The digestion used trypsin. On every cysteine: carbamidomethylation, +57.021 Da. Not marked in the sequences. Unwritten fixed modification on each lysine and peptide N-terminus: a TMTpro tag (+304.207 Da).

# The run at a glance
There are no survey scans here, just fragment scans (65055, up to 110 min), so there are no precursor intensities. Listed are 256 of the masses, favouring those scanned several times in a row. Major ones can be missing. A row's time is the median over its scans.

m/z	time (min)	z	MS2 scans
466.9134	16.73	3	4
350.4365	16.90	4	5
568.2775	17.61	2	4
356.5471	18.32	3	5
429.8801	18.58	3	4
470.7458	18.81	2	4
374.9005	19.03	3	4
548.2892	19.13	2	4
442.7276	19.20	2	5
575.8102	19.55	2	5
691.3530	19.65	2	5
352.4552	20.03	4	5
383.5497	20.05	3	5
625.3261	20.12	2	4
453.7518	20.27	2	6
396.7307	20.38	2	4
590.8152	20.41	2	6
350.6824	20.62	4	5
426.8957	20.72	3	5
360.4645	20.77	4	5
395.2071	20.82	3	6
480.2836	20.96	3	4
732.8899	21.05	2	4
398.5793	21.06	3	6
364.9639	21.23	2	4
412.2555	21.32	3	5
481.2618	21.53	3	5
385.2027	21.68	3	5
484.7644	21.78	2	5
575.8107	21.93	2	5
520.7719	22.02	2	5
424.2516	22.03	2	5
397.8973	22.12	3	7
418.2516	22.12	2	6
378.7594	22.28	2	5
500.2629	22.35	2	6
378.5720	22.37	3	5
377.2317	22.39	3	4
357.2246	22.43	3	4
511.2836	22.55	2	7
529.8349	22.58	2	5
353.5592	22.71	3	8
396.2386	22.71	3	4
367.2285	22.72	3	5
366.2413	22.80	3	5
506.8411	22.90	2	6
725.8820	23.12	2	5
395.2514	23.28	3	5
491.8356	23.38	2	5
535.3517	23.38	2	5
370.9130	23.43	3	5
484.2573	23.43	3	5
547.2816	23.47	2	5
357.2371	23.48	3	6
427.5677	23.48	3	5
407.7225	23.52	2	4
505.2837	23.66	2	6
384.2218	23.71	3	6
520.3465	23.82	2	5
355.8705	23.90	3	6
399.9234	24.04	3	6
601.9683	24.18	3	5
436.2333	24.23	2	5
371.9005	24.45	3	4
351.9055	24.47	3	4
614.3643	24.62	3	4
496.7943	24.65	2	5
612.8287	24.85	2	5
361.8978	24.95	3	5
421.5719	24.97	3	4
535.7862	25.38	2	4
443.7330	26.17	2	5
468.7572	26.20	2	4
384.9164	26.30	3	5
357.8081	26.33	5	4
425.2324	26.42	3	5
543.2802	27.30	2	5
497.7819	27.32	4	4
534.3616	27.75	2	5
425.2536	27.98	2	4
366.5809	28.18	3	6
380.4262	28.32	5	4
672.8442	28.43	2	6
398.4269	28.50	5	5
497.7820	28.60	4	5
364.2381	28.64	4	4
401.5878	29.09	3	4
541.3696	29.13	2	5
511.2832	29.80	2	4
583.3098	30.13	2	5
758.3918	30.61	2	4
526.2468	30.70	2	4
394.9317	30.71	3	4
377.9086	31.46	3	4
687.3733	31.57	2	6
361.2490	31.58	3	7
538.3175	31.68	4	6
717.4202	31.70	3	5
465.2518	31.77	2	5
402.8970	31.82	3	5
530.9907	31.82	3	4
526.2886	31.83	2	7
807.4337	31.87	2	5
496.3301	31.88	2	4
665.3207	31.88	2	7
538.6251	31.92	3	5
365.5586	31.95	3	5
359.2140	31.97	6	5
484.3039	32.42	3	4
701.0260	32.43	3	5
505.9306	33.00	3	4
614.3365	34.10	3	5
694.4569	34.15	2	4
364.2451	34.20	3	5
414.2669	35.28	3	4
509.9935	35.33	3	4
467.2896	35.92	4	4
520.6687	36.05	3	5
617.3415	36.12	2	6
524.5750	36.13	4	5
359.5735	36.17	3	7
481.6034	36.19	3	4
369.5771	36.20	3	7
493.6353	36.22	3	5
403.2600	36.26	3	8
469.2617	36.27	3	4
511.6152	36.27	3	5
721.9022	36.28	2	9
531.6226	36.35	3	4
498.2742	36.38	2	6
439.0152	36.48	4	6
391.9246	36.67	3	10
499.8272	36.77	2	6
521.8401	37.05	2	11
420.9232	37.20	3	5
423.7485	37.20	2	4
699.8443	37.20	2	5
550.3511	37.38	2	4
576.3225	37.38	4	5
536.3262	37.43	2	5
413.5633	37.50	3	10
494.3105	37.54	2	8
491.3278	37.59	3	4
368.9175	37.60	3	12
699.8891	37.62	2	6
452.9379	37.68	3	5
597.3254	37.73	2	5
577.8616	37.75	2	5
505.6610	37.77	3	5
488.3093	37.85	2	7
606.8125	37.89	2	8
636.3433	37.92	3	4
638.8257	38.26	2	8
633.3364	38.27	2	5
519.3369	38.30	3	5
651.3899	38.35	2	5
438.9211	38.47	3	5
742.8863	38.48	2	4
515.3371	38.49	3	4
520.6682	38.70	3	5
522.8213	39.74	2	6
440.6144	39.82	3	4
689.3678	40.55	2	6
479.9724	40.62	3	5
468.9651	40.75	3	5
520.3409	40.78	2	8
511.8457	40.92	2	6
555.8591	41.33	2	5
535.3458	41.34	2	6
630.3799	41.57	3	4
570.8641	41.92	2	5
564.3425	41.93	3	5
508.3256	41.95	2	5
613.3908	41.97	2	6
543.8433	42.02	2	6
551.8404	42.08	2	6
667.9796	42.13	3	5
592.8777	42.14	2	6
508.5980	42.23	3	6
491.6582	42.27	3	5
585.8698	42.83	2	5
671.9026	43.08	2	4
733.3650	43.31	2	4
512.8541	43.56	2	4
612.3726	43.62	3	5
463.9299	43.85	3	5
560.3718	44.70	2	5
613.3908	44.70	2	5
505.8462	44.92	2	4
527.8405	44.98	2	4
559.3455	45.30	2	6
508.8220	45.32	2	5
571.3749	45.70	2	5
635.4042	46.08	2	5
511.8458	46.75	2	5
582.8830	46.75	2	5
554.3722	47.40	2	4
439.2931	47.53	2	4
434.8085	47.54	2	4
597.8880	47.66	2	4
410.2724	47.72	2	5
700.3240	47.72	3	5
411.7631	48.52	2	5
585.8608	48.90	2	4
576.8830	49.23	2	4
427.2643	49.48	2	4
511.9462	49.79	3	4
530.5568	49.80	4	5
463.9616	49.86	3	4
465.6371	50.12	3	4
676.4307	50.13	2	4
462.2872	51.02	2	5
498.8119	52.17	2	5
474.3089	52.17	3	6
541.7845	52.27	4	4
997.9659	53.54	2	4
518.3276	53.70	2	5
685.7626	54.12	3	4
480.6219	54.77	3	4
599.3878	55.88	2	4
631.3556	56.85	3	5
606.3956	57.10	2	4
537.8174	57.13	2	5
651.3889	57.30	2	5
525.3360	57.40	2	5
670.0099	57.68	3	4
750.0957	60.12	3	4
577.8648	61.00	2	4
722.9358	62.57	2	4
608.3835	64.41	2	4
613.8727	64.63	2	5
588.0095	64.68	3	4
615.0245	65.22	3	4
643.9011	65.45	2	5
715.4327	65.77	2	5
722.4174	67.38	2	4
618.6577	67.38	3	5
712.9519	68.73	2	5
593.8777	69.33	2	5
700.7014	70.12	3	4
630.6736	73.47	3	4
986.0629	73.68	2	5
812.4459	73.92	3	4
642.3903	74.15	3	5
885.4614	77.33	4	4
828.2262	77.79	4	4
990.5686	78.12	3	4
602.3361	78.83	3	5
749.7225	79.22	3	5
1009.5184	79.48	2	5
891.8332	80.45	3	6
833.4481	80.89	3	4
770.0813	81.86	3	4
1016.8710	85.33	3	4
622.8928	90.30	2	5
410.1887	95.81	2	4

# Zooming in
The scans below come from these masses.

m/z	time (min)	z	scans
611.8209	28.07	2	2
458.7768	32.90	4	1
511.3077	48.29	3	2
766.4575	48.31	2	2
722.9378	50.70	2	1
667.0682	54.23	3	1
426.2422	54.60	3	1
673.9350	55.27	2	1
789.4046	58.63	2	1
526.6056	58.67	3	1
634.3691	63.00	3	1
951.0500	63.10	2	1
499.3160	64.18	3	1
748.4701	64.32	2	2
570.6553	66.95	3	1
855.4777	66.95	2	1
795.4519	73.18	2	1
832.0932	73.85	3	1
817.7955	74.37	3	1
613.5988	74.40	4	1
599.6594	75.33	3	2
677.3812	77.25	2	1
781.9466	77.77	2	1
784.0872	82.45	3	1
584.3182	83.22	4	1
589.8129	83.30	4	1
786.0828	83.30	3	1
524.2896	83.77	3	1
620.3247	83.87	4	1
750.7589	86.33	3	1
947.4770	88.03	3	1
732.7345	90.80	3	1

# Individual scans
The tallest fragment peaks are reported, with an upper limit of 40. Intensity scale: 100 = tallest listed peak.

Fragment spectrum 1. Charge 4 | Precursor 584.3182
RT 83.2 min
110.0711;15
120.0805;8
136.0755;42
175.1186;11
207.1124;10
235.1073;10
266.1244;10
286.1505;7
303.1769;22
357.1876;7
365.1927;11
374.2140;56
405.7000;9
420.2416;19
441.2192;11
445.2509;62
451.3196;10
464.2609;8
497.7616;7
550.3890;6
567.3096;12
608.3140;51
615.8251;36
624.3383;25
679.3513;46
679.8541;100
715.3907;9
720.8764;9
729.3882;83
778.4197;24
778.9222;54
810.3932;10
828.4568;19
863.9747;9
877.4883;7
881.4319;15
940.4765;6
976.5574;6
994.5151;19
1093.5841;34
Assigned peaks: 175.1186 is y1, 303.1769 is y3, 374.2140 is y4, 445.2509 is y5, 608.3140 is y6, 679.3513 is y7, 778.4197 is y8, 877.4883 is y9, 976.5574 is y10, 420.2416 is b1, 567.3096 is b2, 810.3932 is b4, 881.4319 is b5, 994.5151 is b6, 1093.5841 is b7, 615.8251 is b8^2+, 679.8541 is b9^2+, 729.3882 is b10^2+, 778.9222 is b11^2+, 828.4568 is b12^2+, 863.9747 is b13^2+, 286.1505 is y3-NH3, 357.1876 is y4-NH3, 720.8764 is b10-NH3^2+, 207.1124 is internal-AY-CO, 235.1073 is internal-AY, 266.1244 is internal-HQ, 365.1927 is internal-VHQ, 464.2609 is internal-VHQV, 110.0711 is H immonium, 120.0805 is F immonium, 136.0755 is Y immonium
Proposed sequence: DFNEALVHQVVVAYAAGAR 99%

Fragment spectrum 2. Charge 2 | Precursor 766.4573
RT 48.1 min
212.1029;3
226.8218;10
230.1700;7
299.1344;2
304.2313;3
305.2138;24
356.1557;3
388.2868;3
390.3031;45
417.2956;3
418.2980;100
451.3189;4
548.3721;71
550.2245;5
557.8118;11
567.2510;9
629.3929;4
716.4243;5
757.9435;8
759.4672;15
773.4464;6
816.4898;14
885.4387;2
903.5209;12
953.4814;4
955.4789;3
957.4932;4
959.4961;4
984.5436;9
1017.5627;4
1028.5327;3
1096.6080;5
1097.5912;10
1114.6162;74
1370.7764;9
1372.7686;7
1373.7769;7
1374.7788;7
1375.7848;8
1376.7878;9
Assigned peaks: 451.3189 is y1, 548.3721 is y2, 759.4672 is y4, 816.4898 is y5, 903.5209 is y6, 1017.5627 is y7, 1114.6162 is y8, 557.8118 is y8^2+, 418.2980 is b1, 629.3929 is b3, 716.4243 is b4, 773.4464 is b5, 984.5436 is b7, 1096.6080 is y8-H2O, 1097.5912 is y8-NH3, 390.3031 is a1, 757.9435 is p-NH3^2+, 212.1029 is internal-PN, 299.1344 is internal-PNS, 356.1557 is internal-PNSG, 567.2510 is internal-PNSGPN, 305.2138 is tag ion
Proposed sequence: IPNSGPNPK 99%

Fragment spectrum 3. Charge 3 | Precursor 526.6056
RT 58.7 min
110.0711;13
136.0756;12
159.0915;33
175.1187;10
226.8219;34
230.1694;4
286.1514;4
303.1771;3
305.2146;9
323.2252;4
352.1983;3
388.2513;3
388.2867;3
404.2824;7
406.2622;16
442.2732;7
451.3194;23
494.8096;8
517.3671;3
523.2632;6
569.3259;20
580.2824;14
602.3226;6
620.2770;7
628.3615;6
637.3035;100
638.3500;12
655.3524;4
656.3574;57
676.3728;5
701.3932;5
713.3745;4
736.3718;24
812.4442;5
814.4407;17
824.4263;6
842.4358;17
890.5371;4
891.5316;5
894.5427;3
Assigned peaks: 175.1187 is y1, 303.1771 is y2, 523.2632 is y4, 580.2824 is y5, 637.3035 is y6, 736.3718 is y7, 406.2622 is b1, 569.3259 is b2, 656.3574 is b3, 842.4358 is b4, 286.1514 is y2-NH3, 620.2770 is y6-NH3, 638.3500 is b3-H2O, 824.4263 is b4-H2O, 628.3615 is a3, 814.4407 is a4, 136.0756 is Y immonium, 159.0915 is W immonium, 305.2146 is tag ion
Proposed sequence: TYSWVGGGYQR 99%

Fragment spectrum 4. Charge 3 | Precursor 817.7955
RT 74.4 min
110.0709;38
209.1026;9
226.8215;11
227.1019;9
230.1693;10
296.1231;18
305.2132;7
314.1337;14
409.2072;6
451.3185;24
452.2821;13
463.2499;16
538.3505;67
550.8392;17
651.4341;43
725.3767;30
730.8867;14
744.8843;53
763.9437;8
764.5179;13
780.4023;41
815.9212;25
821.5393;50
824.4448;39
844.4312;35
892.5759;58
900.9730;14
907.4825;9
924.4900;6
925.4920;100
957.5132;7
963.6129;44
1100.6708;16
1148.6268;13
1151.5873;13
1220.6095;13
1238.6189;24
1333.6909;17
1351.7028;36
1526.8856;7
Assigned peaks: 451.3185 is y1, 538.3505 is y2, 651.4341 is y3, 764.5179 is y4, 821.5393 is y5, 892.5759 is y6, 963.6129 is y7, 1100.6708 is y8, 550.8392 is y8^2+, 1526.8856 is y12, 763.9437 is y12^2+, 452.2821 is b1, 725.3767 is b4, 824.4448 is b5, 925.4920 is b6, 1151.5873 is b8, 1238.6189 is b9, 1351.7028 is b10, 744.8843 is b11^2+, 780.4023 is b12^2+, 815.9212 is b13^2+, 844.4312 is b14^2+, 900.9730 is b15^2+, 957.5132 is b16^2+, 907.4825 is b6-H2O, 1220.6095 is b9-H2O, 1333.6909 is b10-H2O, 209.1026 is internal-HA, 227.1019 is internal-PE, 296.1231 is internal-PES-H2O, 314.1337 is internal-PES, 110.0709 is H immonium, 305.2132 is tag ion
Proposed sequence: FSGEVTPESLHAAGLISK 99%

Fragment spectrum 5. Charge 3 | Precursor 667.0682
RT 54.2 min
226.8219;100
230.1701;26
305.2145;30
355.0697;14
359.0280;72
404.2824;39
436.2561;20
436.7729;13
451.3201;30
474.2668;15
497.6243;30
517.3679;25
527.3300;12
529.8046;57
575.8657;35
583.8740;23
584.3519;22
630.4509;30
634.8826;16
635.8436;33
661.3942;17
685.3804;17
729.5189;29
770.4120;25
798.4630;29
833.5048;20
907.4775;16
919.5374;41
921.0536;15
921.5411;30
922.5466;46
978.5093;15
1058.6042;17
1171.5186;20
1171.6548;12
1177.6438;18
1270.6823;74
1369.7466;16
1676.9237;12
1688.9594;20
Assigned peaks: 436.7729 is y5^2+, 1058.6042 is y7, 529.8046 is y7^2+, 1270.6823 is y9, 635.8436 is y9^2+, 1369.7466 is y10, 685.3804 is y10^2+, 798.4630 is y12^2+, 404.2824 is b1, 517.3679 is b2, 630.4509 is b3, 729.5189 is b4, 661.3942 is p-NH3^3+, 305.2145 is tag ion
Proposed sequence: VIIVPDGEHAGKR 99%
Probably co-isolated: YHIKPENVVAHADIAPQR (4+), giving 584.3519 is y5, 770.4120 is y7, 907.4775 is y8, 978.5093 is y9

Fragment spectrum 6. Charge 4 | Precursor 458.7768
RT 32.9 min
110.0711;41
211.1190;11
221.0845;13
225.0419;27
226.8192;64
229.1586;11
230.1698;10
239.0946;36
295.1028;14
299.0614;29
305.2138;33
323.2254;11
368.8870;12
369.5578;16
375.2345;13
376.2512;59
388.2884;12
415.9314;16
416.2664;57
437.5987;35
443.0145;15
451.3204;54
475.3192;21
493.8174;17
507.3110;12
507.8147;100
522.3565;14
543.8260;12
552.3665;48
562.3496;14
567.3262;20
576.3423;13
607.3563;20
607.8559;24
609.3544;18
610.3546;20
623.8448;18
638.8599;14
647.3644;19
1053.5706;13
Assigned peaks: 451.3204 is y1, 552.3665 is y2, 507.8147 is b3^2+, 576.3423 is b4^2+, 110.0711 is H immonium, 305.2138 is tag ion
Proposed sequence: KYNHETK 75%

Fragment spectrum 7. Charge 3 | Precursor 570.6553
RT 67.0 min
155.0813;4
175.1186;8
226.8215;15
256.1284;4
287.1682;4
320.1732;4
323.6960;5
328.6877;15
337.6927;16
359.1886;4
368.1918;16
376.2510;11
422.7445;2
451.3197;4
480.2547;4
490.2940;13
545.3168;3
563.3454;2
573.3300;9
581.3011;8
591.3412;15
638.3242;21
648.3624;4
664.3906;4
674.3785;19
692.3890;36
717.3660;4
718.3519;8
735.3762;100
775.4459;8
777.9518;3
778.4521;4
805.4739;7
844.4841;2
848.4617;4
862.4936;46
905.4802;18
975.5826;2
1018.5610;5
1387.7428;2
Assigned peaks: 175.1186 is y1, 480.2547 is y4, 581.3011 is y5, 638.3242 is y6, 735.3762 is y7, 368.1918 is y7^2+, 848.4617 is y8, 905.4802 is y9, 1018.5610 is y10, 376.2510 is b1, 490.2940 is b2, 591.3412 is b3, 692.3890 is b4, 805.4739 is b5, 862.4936 is b6, 975.5826 is b7, 717.3660 is y7-H2O, 718.3519 is y7-NH3, 359.1886 is y7-H2O^2+, 573.3300 is b3-H2O, 674.3785 is b4-H2O, 844.4841 is b6-H2O, 563.3454 is a3, 664.3906 is a4, 155.0813 is internal-PG, 256.1284 is internal-PGT
Proposed sequence: ANTTIGIPGTFSAR 99%

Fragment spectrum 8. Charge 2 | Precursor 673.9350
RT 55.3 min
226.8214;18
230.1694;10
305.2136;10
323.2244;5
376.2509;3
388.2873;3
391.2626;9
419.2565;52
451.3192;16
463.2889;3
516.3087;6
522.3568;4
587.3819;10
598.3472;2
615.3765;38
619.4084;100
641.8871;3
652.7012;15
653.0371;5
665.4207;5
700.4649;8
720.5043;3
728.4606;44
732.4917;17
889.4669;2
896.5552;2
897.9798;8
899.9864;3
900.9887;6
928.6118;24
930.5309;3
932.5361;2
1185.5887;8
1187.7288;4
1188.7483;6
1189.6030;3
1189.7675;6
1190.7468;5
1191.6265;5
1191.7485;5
Assigned peaks: 451.3192 is y1, 522.3568 is y2, 619.4084 is y3, 732.4917 is y4, 928.6118 is y6, 419.2565 is b1, 516.3087 is b2, 615.3765 is b3, 728.4606 is b4, 896.5552 is b6, 598.3472 is b3-NH3, 391.2626 is a1, 587.3819 is a3, 700.4649 is a4, 665.4207 is p-NH3^2+, 305.2136 is tag ion
Proposed sequence: NPVIPAK 99%

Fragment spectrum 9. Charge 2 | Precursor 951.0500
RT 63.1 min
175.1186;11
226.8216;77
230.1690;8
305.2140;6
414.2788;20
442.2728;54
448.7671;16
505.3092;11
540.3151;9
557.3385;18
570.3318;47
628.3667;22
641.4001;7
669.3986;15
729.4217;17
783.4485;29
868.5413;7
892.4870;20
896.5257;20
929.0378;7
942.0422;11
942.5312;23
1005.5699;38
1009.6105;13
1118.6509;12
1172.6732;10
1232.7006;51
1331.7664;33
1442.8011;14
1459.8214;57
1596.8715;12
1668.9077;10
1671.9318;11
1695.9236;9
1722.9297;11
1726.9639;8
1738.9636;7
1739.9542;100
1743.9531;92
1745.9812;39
Assigned peaks: 175.1186 is y1, 557.3385 is y5, 729.4217 is y7, 892.4870 is y8, 1005.5699 is y9, 1118.6509 is y10, 1232.7006 is y11, 1331.7664 is y12, 1459.8214 is y13, 442.2728 is b1, 570.3318 is b2, 669.3986 is b3, 783.4485 is b4, 896.5257 is b5, 1009.6105 is b6, 1172.6732 is b7, 1726.9639 is b13, 540.3151 is y5-NH3, 1442.8011 is y13-NH3, 1596.8715 is b12-NH3, 414.2788 is a1, 641.4001 is a3, 942.0422 is p-H2O^2+, 942.5312 is p-NH3^2+, 305.2140 is tag ion
Proposed sequence: HQVNILYTAPTAIR 99%

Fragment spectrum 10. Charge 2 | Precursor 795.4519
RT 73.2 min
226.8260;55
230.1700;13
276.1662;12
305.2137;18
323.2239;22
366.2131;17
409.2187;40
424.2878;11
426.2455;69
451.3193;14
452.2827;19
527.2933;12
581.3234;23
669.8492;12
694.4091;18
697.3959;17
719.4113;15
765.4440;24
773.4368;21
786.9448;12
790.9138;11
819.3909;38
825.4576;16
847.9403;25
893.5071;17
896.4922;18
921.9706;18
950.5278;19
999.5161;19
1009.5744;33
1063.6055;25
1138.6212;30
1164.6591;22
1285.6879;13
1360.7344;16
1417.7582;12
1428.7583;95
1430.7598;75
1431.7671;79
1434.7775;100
Assigned peaks: 426.2455 is y4, 527.2933 is y5, 697.3959 is y7, 825.4576 is y8, 896.4922 is y9, 1009.5744 is y10, 1138.6212 is y11, 452.2827 is b1, 581.3234 is b2, 694.4091 is b3, 765.4440 is b4, 893.5071 is b5, 950.5278 is b6, 1063.6055 is b7, 1164.6591 is b8, 409.2187 is y4-NH3, 424.2878 is a1, 786.9448 is p-NH3^2+, 305.2137 is tag ion
Proposed sequence: FELAQGLTPPGR 99%

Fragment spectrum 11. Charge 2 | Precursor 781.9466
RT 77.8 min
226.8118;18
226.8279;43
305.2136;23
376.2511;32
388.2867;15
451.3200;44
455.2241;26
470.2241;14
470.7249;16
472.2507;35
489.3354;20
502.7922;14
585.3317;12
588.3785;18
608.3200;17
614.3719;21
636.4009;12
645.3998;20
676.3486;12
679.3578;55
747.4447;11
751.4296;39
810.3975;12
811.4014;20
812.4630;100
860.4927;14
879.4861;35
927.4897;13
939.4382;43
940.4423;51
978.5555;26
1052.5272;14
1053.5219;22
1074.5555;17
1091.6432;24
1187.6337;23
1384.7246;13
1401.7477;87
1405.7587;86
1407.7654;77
Assigned peaks: 472.2507 is y4, 585.3317 is y5, 812.4630 is y7, 927.4897 is y8, 1074.5555 is y9, 1187.6337 is y10, 376.2511 is b1, 489.3354 is b2, 636.4009 is b3, 751.4296 is b4, 879.4861 is b5, 978.5555 is b6, 1091.6432 is b7, 455.2241 is y4-NH3, 305.2136 is tag ion
Proposed sequence: ALFDQVLPAER 99%
Probably co-isolated: SSEAMELLNAMNTGHK (3+), giving 451.3200 is y1, 588.3785 is y2, 608.3200 is b3, 645.3998 is y3, 679.3578 is b4, 810.3975 is b5, 860.4927 is y5, 939.4382 is b6, 1052.5272 is b7

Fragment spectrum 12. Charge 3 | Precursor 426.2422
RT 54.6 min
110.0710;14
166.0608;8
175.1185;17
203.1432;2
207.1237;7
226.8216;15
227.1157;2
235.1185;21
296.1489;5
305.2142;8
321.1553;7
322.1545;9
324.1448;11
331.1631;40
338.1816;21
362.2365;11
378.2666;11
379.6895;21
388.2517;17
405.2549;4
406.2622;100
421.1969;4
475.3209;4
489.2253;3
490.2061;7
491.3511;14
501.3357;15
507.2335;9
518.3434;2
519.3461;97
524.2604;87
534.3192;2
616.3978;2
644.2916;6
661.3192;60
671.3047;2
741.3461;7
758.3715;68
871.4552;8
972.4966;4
Assigned peaks: 175.1185 is y1, 338.1816 is y2, 524.2604 is y3, 661.3192 is y4, 331.1631 is y4^2+, 758.3715 is y5, 379.6895 is y5^2+, 871.4552 is y6, 406.2622 is b1, 519.3461 is b2, 616.3978 is b3, 321.1553 is y2-NH3, 507.2335 is y3-NH3, 644.2916 is y4-NH3, 741.3461 is y5-NH3, 501.3357 is b2-H2O, 378.2666 is a1, 491.3511 is a2, 207.1237 is internal-PH-CO, 235.1185 is internal-PH, 296.1489 is internal-HW-CO, 324.1448 is internal-HW, 421.1969 is internal-PHW, 110.0710 is H immonium, 305.2142 is tag ion
Proposed sequence: TIPHWYR 99%

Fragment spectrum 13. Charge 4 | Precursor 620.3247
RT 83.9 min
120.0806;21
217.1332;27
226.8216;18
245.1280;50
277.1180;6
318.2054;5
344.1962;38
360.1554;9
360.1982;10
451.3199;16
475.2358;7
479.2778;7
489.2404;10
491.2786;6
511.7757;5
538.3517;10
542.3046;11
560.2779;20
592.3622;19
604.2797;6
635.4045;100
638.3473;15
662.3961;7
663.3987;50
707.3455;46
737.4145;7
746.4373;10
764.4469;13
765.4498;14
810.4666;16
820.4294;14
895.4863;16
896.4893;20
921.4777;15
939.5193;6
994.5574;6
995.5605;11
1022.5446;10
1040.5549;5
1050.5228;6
Assigned peaks: 542.3046 is y6, 491.2786 is b2, 638.3473 is b3, 737.4145 is b4, 120.0806 is F immonium
Proposed sequence: DAFVGPTLIAYSMEHPGAAAR 60%
Probably co-isolated: SSLAFETLFAEGQR (3+), giving 360.1982 is y3, 479.2778 is b2, 489.2404 is y4, 560.2779 is y5, 592.3622 is b3, 663.3987 is b4, 707.3455 is y6, 810.4666 is b5, 820.4294 is y7, 921.4777 is y8, 1040.5549 is b7, 1050.5228 is y9

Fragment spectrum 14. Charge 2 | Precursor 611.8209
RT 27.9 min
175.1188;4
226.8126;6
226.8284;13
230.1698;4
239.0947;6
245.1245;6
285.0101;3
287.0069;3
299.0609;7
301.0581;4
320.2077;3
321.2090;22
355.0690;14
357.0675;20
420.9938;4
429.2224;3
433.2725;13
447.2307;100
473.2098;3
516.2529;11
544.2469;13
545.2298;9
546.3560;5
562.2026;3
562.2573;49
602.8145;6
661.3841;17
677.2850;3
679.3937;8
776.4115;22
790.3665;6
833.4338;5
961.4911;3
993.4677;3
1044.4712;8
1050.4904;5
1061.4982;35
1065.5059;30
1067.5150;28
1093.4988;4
Assigned peaks: 175.1188 is y1, 447.2307 is y4, 562.2573 is y5, 677.2850 is y6, 790.3665 is y7, 433.2725 is b1, 546.3560 is b2, 661.3841 is b3, 776.4115 is b4, 833.4338 is b5, 961.4911 is b6, 245.1245 is y2-NH3, 429.2224 is y4-H2O, 544.2469 is y5-H2O, 545.2298 is y5-NH3, 602.8145 is p-H2O^2+
Proposed sequence: QLDN[Deamidated]GQSR 99%

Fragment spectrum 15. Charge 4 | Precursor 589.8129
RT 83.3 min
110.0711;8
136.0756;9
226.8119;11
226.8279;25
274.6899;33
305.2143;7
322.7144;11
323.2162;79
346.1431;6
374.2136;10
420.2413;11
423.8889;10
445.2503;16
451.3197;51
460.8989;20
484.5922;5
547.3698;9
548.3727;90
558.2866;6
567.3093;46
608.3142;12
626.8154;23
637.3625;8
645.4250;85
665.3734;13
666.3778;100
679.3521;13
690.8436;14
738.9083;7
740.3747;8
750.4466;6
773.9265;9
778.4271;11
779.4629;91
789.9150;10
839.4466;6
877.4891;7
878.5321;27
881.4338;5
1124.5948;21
Assigned peaks: no ion series assigned
Proposed sequence: no confident match

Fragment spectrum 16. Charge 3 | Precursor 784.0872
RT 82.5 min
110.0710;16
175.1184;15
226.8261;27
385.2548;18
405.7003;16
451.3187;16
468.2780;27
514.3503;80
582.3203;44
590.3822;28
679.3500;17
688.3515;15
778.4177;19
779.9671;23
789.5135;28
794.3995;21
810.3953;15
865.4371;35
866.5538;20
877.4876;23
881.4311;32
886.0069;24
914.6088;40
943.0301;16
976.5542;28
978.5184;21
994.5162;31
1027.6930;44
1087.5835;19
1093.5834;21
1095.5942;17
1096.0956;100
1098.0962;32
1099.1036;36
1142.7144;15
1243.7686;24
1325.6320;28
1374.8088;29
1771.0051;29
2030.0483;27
Relative to scan 1, this peptide measures about 16.00 Da heavier. The peaks in common include that scan's b5, b6, b7, y1, y7, y8, y9 and y10.
Assigned peaks: 175.1184 is y1, 679.3500 is y7, 778.4177 is y8, 877.4876 is y9, 976.5542 is y10, 810.3953 is b4, 881.4311 is b5, 994.5162 is b6, 1093.5834 is b7, 1087.5835 is y11-NH3, 2030.0483 is b16-H2O, 110.0710 is H immonium
Proposed sequence: DFNEALVH[Oxidation]QVVVAYAAGAR 75%

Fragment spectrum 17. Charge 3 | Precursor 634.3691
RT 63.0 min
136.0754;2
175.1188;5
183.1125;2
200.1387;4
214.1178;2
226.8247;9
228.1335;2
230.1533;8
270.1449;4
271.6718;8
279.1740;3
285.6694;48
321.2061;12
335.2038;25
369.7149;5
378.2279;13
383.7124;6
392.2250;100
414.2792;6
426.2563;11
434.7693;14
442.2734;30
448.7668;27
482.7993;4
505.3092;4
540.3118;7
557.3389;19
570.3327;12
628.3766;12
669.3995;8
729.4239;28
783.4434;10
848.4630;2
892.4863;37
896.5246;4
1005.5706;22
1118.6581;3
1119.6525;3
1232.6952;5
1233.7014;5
Same neutral mass as scan 9, at another charge and at about the same time. Shared peaks include that scan's b5, y1, y5, y7, y8, y9, y10 and y11.
Assigned peaks: 175.1188 is y1, 557.3389 is y5, 279.1740 is y5^2+, 628.3766 is y6, 729.4239 is y7, 892.4863 is y8, 1005.5706 is y9, 1118.6581 is y10, 1232.6952 is y11, 442.2734 is b1, 570.3327 is b2, 285.6694 is b2^2+, 669.3995 is b3, 335.2038 is b3^2+, 783.4434 is b4, 392.2250 is b4^2+, 896.5246 is b5, 448.7668 is b5^2+, 505.3092 is b6^2+, 540.3118 is y5-NH3, 383.7124 is b4-NH3^2+, 414.2792 is a1, 200.1387 is internal-QV-CO, 214.1178 is internal-VN, 228.1335 is internal-QV, 270.1449 is internal-TAP, 136.0754 is Y immonium, 1119.6525 is y10 iso1, 1233.7014 is y11 iso1
Proposed sequence: HQVNILYTAPTAIR 99%

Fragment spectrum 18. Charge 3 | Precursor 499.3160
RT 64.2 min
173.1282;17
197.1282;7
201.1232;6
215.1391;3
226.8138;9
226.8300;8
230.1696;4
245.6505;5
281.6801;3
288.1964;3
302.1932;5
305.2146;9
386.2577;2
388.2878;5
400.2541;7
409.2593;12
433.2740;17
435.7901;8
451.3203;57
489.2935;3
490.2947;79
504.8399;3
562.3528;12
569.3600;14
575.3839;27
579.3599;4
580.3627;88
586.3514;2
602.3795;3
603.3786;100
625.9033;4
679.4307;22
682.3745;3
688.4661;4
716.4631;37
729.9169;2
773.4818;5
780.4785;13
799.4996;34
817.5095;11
Assigned peaks: 451.3203 is y1, 580.3627 is y2, 679.4307 is y3, 780.4785 is y4, 433.2740 is b1, 490.2947 is b2, 603.3786 is b3, 716.4631 is b4, 817.5095 is b5, 562.3528 is y2-H2O, 281.6801 is y2-H2O^2+, 586.3514 is b3-NH3, 799.4996 is b5-H2O, 575.3839 is a3, 688.4661 is a4, 173.1282 is internal-TV-CO, 197.1282 is internal-LT-H2O, 201.1232 is internal-TV, 215.1391 is internal-LT, 305.2146 is tag ion
Proposed sequence: QGLLTVEK 99%

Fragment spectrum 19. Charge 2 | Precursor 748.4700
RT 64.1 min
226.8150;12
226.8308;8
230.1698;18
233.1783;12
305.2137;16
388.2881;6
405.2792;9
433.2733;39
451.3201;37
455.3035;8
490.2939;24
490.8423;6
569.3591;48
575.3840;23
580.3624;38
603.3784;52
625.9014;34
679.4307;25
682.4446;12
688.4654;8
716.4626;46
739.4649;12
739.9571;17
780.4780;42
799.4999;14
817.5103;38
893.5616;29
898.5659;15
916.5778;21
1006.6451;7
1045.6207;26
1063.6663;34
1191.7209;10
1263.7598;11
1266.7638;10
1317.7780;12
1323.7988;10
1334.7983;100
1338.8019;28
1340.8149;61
Same neutral mass as scan 18, at another charge and at about the same time. The peaks in common include that scan's b2, b3, b4, b5, y1, y2, y3 and y4.
Assigned peaks: 451.3201 is y1, 580.3624 is y2, 679.4307 is y3, 780.4780 is y4, 893.5616 is y5, 1006.6451 is y6, 1063.6663 is y7, 433.2733 is b1, 490.2939 is b2, 603.3784 is b3, 716.4626 is b4, 817.5103 is b5, 916.5778 is b6, 1045.6207 is b7, 799.4999 is b5-H2O, 898.5659 is b6-H2O, 405.2792 is a1, 575.3840 is a3, 688.4654 is a4, 739.4649 is p-H2O^2+, 739.9571 is p-NH3^2+, 305.2137 is tag ion
Proposed sequence: QGLLTVEK 99%

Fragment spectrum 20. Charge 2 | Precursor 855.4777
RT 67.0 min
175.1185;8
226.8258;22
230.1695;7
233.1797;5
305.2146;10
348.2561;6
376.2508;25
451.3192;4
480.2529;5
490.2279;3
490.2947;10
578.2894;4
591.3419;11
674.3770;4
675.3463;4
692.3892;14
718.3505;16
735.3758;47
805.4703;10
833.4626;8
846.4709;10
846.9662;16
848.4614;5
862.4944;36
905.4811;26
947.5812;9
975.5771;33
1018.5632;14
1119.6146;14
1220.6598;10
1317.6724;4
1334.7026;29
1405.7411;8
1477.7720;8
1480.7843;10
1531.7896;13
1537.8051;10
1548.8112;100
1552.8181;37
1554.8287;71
Same neutral mass as scan 7, at another charge and at about the same time. Shared peaks include that scan's b6, b7, y1, y4, y7, y8, y9 and y10.
Assigned peaks: 175.1185 is y1, 480.2529 is y4, 735.3758 is y7, 848.4614 is y8, 905.4811 is y9, 1018.5632 is y10, 1119.6146 is y11, 1220.6598 is y12, 1334.7026 is y13, 376.2508 is b1, 490.2947 is b2, 591.3419 is b3, 692.3892 is b4, 805.4703 is b5, 862.4944 is b6, 975.5771 is b7, 718.3505 is y7-NH3, 1317.6724 is y13-NH3, 674.3770 is b4-H2O, 348.2561 is a1, 947.5812 is a7, 846.4709 is p-H2O^2+, 846.9662 is p-NH3^2+, 490.2279 is internal-PGTFS, 305.2146 is tag ion
Proposed sequence: ANTTIGIPGTFSAR 99%

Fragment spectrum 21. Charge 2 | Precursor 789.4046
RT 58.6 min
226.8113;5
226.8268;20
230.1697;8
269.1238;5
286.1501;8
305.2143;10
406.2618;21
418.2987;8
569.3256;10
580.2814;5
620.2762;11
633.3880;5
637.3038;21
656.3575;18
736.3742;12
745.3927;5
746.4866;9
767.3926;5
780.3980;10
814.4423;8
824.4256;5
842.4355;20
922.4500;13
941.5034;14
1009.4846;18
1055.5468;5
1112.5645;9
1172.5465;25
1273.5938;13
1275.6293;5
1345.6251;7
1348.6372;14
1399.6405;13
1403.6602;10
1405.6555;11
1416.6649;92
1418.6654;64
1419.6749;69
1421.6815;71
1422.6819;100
The same neutral mass as scan 3, in a different charge state and at about the same time. Shared peaks include that scan's b1, b2, b3, b4, y5, y6 and y7.
Assigned peaks: 580.2814 is y5, 637.3038 is y6, 736.3742 is y7, 922.4500 is y8, 1009.4846 is y9, 1172.5465 is y10, 406.2618 is b1, 569.3256 is b2, 656.3575 is b3, 842.4355 is b4, 941.5034 is b5, 1055.5468 is b7, 1112.5645 is b8, 1275.6293 is b9, 286.1501 is y2-NH3, 620.2762 is y6-NH3, 824.4256 is b4-H2O, 814.4423 is a4, 780.3980 is p-H2O^2+, 305.2143 is tag ion
Proposed sequence: TYSWVGGGYQR 99%

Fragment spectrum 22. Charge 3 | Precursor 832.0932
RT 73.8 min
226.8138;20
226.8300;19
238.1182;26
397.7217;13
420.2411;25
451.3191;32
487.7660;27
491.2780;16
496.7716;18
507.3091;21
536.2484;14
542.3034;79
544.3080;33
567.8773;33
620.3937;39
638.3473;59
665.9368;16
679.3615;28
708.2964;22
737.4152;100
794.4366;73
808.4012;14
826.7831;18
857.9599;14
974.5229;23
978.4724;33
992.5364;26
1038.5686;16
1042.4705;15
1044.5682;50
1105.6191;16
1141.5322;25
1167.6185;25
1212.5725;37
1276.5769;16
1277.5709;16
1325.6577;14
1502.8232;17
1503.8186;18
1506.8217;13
Assigned peaks: 542.3034 is y6, 679.3615 is y7, 808.4012 is y8, 1042.4705 is y10, 1276.5769 is y12, 420.2411 is b1, 491.2780 is b2, 638.3473 is b3, 737.4152 is b4, 794.4366 is b5, 992.5364 is b7, 1105.6191 is b8, 978.4724 is y10-CH4SO, 1141.5322 is y11-CH4SO, 1212.5725 is y12-CH4SO, 1325.6577 is y13-CH4SO, 974.5229 is b7-H2O, 1277.5709 is y12 iso1
Proposed sequence: DAFVGPTLIAYSM[Oxidation]EHPGAAAR 99%

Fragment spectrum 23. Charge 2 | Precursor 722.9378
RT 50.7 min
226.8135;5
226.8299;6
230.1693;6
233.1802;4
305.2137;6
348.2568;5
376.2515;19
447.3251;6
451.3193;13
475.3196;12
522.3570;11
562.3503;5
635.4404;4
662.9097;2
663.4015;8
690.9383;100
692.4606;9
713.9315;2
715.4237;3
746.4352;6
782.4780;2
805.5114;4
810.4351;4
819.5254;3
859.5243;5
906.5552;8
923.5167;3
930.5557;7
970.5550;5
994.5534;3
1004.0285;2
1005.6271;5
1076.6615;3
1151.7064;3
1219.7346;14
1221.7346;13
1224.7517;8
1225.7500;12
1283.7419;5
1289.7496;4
Assigned peaks: 451.3193 is y1, 522.3570 is y2, 635.4404 is y3, 782.4780 is y4, 970.5550 is y6, 376.2515 is b1, 475.3196 is b2, 562.3503 is b3, 663.4015 is b4, 810.4351 is b5, 923.5167 is b6, 994.5534 is b7, 819.5254 is y5-CH4SO, 906.5552 is y6-CH4SO, 1005.6271 is y7-CH4SO, 746.4352 is b5-CH4SO, 859.5243 is b6-CH4SO, 930.5557 is b7-CH4SO, 348.2568 is a1, 447.3251 is a2, 690.9383 is p-CH4SO^2+, 713.9315 is p-H2O^2+, 305.2137 is tag ion
Proposed sequence: AVSTM[Oxidation]IAK 99%

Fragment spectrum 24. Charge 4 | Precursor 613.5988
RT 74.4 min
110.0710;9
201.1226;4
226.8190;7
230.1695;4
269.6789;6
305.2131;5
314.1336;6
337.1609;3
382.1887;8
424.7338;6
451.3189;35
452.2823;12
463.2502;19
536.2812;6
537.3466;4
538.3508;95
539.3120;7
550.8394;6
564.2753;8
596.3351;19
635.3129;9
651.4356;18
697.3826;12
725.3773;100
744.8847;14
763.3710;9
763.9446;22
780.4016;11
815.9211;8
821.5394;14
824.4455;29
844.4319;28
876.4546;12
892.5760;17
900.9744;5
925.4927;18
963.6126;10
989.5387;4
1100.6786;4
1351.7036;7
Same neutral mass as scan 4, at another charge and at about the same time. The peaks in common include scan 4's y2, y3, y5, y6, y7, y8, y8^2+ and y12^2+.
Assigned peaks: 451.3189 is y1, 538.3508 is y2, 269.6789 is y2^2+, 651.4356 is y3, 821.5394 is y5, 892.5760 is y6, 963.6126 is y7, 1100.6786 is y8, 550.8394 is y8^2+, 763.9446 is y12^2+, 452.2823 is b1, 539.3120 is b2, 596.3351 is b3, 725.3773 is b4, 824.4455 is b5, 925.4927 is b6, 1351.7036 is b10, 744.8847 is b11^2+, 780.4016 is b12^2+, 815.9211 is b13^2+, 844.4319 is b14^2+, 900.9744 is b15^2+, 697.3826 is a4, 201.1226 is internal-VT, 314.1336 is internal-PES, 337.1609 is internal-HAAG, 564.2753 is internal-PESLH, 635.3129 is internal-PESLHA, 110.0710 is H immonium, 305.2131 is tag ion
Proposed sequence: FSGEVTPESLHAAGLISK 99%

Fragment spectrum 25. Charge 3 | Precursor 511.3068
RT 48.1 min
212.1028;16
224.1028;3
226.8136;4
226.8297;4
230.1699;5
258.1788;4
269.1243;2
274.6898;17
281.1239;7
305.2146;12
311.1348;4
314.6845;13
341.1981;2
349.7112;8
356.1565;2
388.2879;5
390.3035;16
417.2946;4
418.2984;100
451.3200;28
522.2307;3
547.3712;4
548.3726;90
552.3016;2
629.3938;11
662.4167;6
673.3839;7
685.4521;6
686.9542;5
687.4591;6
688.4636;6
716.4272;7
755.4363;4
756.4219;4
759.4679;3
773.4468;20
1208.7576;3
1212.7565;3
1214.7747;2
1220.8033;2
Same neutral mass as scan 2, in a different charge state and at about the same time. Shared peaks include that scan's b1, b3, b4, b5, y1, y2 and y4.
Assigned peaks: 451.3200 is y1, 548.3726 is y2, 274.6898 is y2^2+, 662.4167 is y3, 759.4679 is y4, 418.2984 is b1, 629.3938 is b3, 716.4272 is b4, 773.4468 is b5, 755.4363 is b5-H2O, 756.4219 is b5-NH3, 390.3035 is a1, 212.1028 is internal-PN, 269.1243 is internal-GPN, 356.1565 is internal-PNSG, 305.2146 is tag ion
Proposed sequence: IPNSGPNPK 99%

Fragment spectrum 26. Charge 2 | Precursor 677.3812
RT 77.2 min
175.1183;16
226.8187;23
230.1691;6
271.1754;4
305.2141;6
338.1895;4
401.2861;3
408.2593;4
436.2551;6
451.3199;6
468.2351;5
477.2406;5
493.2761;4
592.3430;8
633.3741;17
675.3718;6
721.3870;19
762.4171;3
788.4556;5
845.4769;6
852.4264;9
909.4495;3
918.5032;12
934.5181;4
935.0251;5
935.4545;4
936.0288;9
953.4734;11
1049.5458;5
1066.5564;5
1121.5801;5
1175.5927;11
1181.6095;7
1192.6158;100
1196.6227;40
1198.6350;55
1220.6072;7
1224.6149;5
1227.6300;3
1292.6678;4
Assigned peaks: 175.1183 is y1, 401.2861 is y3, 633.3741 is y5, 762.4171 is y6, 918.5032 is y8, 436.2551 is b1, 493.2761 is b2, 592.3430 is b3, 721.3870 is b4, 852.4264 is b5, 953.4734 is b6, 1066.5564 is b7, 271.1754 is y2-NH3, 935.4545 is b6-H2O, 408.2593 is a1, 305.2141 is tag ion
Proposed sequence: MGVEMTLLR 99%

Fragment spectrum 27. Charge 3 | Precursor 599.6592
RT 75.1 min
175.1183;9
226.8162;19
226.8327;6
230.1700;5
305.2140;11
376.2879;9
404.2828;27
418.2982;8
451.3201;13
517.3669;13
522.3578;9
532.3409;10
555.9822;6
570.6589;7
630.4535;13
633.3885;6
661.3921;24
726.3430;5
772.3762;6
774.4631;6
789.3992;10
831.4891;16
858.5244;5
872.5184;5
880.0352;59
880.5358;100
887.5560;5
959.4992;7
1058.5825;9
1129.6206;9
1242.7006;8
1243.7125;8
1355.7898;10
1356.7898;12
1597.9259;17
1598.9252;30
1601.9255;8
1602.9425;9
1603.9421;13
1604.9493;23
Assigned peaks: 175.1183 is y1, 418.2982 is b1, 532.3409 is b2, 774.4631 is b4, 831.4891 is b5, 789.3992 is y7-CH4SO, 959.4992 is y9-CH4SO, 633.3885 is a3, 305.2140 is tag ion
Proposed sequence: LNELGLQFM[Oxidation]QGAR 90%

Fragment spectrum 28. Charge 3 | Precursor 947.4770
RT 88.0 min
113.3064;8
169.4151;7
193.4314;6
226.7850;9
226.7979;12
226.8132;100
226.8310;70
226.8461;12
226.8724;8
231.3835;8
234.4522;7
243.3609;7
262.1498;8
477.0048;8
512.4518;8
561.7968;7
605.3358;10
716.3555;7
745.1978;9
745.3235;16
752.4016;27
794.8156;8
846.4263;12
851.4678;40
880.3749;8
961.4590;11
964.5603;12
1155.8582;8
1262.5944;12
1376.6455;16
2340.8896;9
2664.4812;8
Assigned peaks: 262.1498 is y2, 846.4263 is y7, 961.4590 is y8, 1262.5944 is y11, 1376.6455 is y12, 605.3358 is b2, 752.4016 is b3, 851.4678 is b4, 964.5603 is b5
Proposed sequence: NWFVLTDGQVNGPFDVQEVESR 90%

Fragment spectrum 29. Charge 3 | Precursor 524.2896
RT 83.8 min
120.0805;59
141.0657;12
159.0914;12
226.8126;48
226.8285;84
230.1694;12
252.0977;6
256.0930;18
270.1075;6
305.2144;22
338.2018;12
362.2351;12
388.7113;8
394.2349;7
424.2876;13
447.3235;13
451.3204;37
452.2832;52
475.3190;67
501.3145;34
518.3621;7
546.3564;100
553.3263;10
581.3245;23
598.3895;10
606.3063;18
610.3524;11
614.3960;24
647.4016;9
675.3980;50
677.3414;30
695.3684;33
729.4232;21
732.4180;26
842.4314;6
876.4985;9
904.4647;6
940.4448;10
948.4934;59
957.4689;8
Assigned peaks: 501.3145 is y4, 614.3960 is y5, 729.4232 is y6, 876.4985 is y7, 452.2832 is b1, 581.3245 is b2, 695.3684 is b3, 842.4314 is b4, 957.4689 is b5, 940.4448 is b5-NH3, 424.2876 is a1, 553.3263 is a2, 120.0805 is F immonium, 305.2144 is tag ion
Proposed sequence: FENFDINVLR 99%

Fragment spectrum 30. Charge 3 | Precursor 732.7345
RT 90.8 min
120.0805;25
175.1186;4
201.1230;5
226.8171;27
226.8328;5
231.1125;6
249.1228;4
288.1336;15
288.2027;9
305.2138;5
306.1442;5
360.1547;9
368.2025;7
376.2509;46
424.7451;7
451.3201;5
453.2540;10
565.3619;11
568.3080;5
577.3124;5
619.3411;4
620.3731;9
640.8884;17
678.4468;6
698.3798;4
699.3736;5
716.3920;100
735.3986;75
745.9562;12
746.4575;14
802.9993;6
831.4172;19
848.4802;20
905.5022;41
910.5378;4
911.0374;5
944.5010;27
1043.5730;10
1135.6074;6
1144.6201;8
Assigned peaks: 175.1186 is y1, 288.2027 is y2, 619.3411 is y5, 716.3920 is y6, 831.4172 is y7, 944.5010 is y8, 1043.5730 is y9, 1144.6201 is y10, 376.2509 is b1, 620.3731 is b3, 735.3986 is b4, 848.4802 is b5, 905.5022 is b6, 698.3798 is y6-H2O, 699.3736 is y6-NH3, 1135.6074 is b8-H2O, 201.1230 is internal-TV, 231.1125 is internal-FT-H2O, 249.1228 is internal-FT, 288.1336 is internal-GFT-H2O, 306.1442 is internal-GFT, 360.1547 is internal-PFD, 120.0805 is F immonium, 305.2138 is tag ion
Proposed sequence: APFDLGFTVIDPTTELR 99%

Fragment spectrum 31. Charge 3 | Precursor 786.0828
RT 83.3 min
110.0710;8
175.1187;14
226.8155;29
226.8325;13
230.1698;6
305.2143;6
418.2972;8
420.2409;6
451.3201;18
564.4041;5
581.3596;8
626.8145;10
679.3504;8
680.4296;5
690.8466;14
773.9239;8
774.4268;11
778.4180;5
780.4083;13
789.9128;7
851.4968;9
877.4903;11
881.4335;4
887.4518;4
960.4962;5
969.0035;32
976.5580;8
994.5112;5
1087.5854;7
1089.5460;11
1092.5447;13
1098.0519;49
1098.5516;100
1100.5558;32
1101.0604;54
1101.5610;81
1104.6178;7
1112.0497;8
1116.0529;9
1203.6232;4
Assigned peaks: no ion series assigned
Proposed sequence: no peptide assigned

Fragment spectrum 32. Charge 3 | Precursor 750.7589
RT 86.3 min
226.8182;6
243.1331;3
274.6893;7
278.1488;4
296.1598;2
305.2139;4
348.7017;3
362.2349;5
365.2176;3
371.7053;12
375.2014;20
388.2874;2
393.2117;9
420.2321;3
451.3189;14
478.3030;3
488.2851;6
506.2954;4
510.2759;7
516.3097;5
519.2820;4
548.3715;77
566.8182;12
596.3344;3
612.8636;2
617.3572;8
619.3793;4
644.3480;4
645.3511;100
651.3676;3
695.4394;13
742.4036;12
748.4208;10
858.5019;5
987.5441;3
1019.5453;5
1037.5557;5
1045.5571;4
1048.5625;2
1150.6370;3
Assigned peaks: 451.3189 is y1, 548.3715 is y2, 274.6893 is y2^2+, 695.4394 is y3, 858.5019 is y4, 987.5441 is y5, 362.2349 is b1, 516.3097 is b3, 645.3511 is b4, 742.4036 is b5, 1037.5557 is b8, 1150.6370 is b9, 1019.5453 is b8-H2O, 617.3572 is a4, 243.1331 is internal-LE, 278.1488 is internal-PPT-H2O, 296.1598 is internal-PPT, 393.2117 is internal-PPPT, 506.2954 is internal-PPPTL, 519.2820 is internal-LLEY, 619.3793 is internal-PPPTLL, 651.3676 is internal-PPTLLE, 305.2139 is tag ion
Proposed sequence: GPGEPPPTLLEYFPK 99%

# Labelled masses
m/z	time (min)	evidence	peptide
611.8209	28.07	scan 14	QLDN[Deamidated]GQSR
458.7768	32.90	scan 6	KYNHETK (uncertain)
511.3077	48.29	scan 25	IPNSGPNPK
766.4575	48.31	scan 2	IPNSGPNPK
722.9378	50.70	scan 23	AVSTM[Oxidation]IAK
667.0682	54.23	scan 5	VIIVPDGEHAGKR
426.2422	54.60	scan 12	TIPHWYR
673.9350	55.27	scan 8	NPVIPAK
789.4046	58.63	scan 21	TYSWVGGGYQR
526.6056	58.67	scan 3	TYSWVGGGYQR
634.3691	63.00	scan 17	HQVNILYTAPTAIR
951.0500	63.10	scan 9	HQVNILYTAPTAIR
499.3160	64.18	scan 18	QGLLTVEK
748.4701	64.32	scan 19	QGLLTVEK
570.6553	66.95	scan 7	ANTTIGIPGTFSAR
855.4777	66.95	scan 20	ANTTIGIPGTFSAR
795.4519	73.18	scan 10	FELAQGLTPPGR
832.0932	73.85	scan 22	DAFVGPTLIAYSM[Oxidation]EHPGAAAR
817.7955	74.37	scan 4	FSGEVTPESLHAAGLISK
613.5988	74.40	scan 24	FSGEVTPESLHAAGLISK
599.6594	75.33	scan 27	LNELGLQFM[Oxidation]QGAR
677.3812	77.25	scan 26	MGVEMTLLR
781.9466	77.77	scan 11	ALFDQVLPAER
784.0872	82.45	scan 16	DFNEALVH[Oxidation]QVVVAYAAGAR (uncertain)
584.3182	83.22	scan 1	DFNEALVHQVVVAYAAGAR
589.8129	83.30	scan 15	unassigned
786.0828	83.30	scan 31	unassigned
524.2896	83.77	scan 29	FENFDINVLR
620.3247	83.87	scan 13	DAFVGPTLIAYSMEHPGAAAR (uncertain)
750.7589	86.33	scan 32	GPGEPPPTLLEYFPK
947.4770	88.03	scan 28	NWFVLTDGQVNGPFDVQEVESR
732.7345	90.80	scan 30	APFDLGFTVIDPTTELR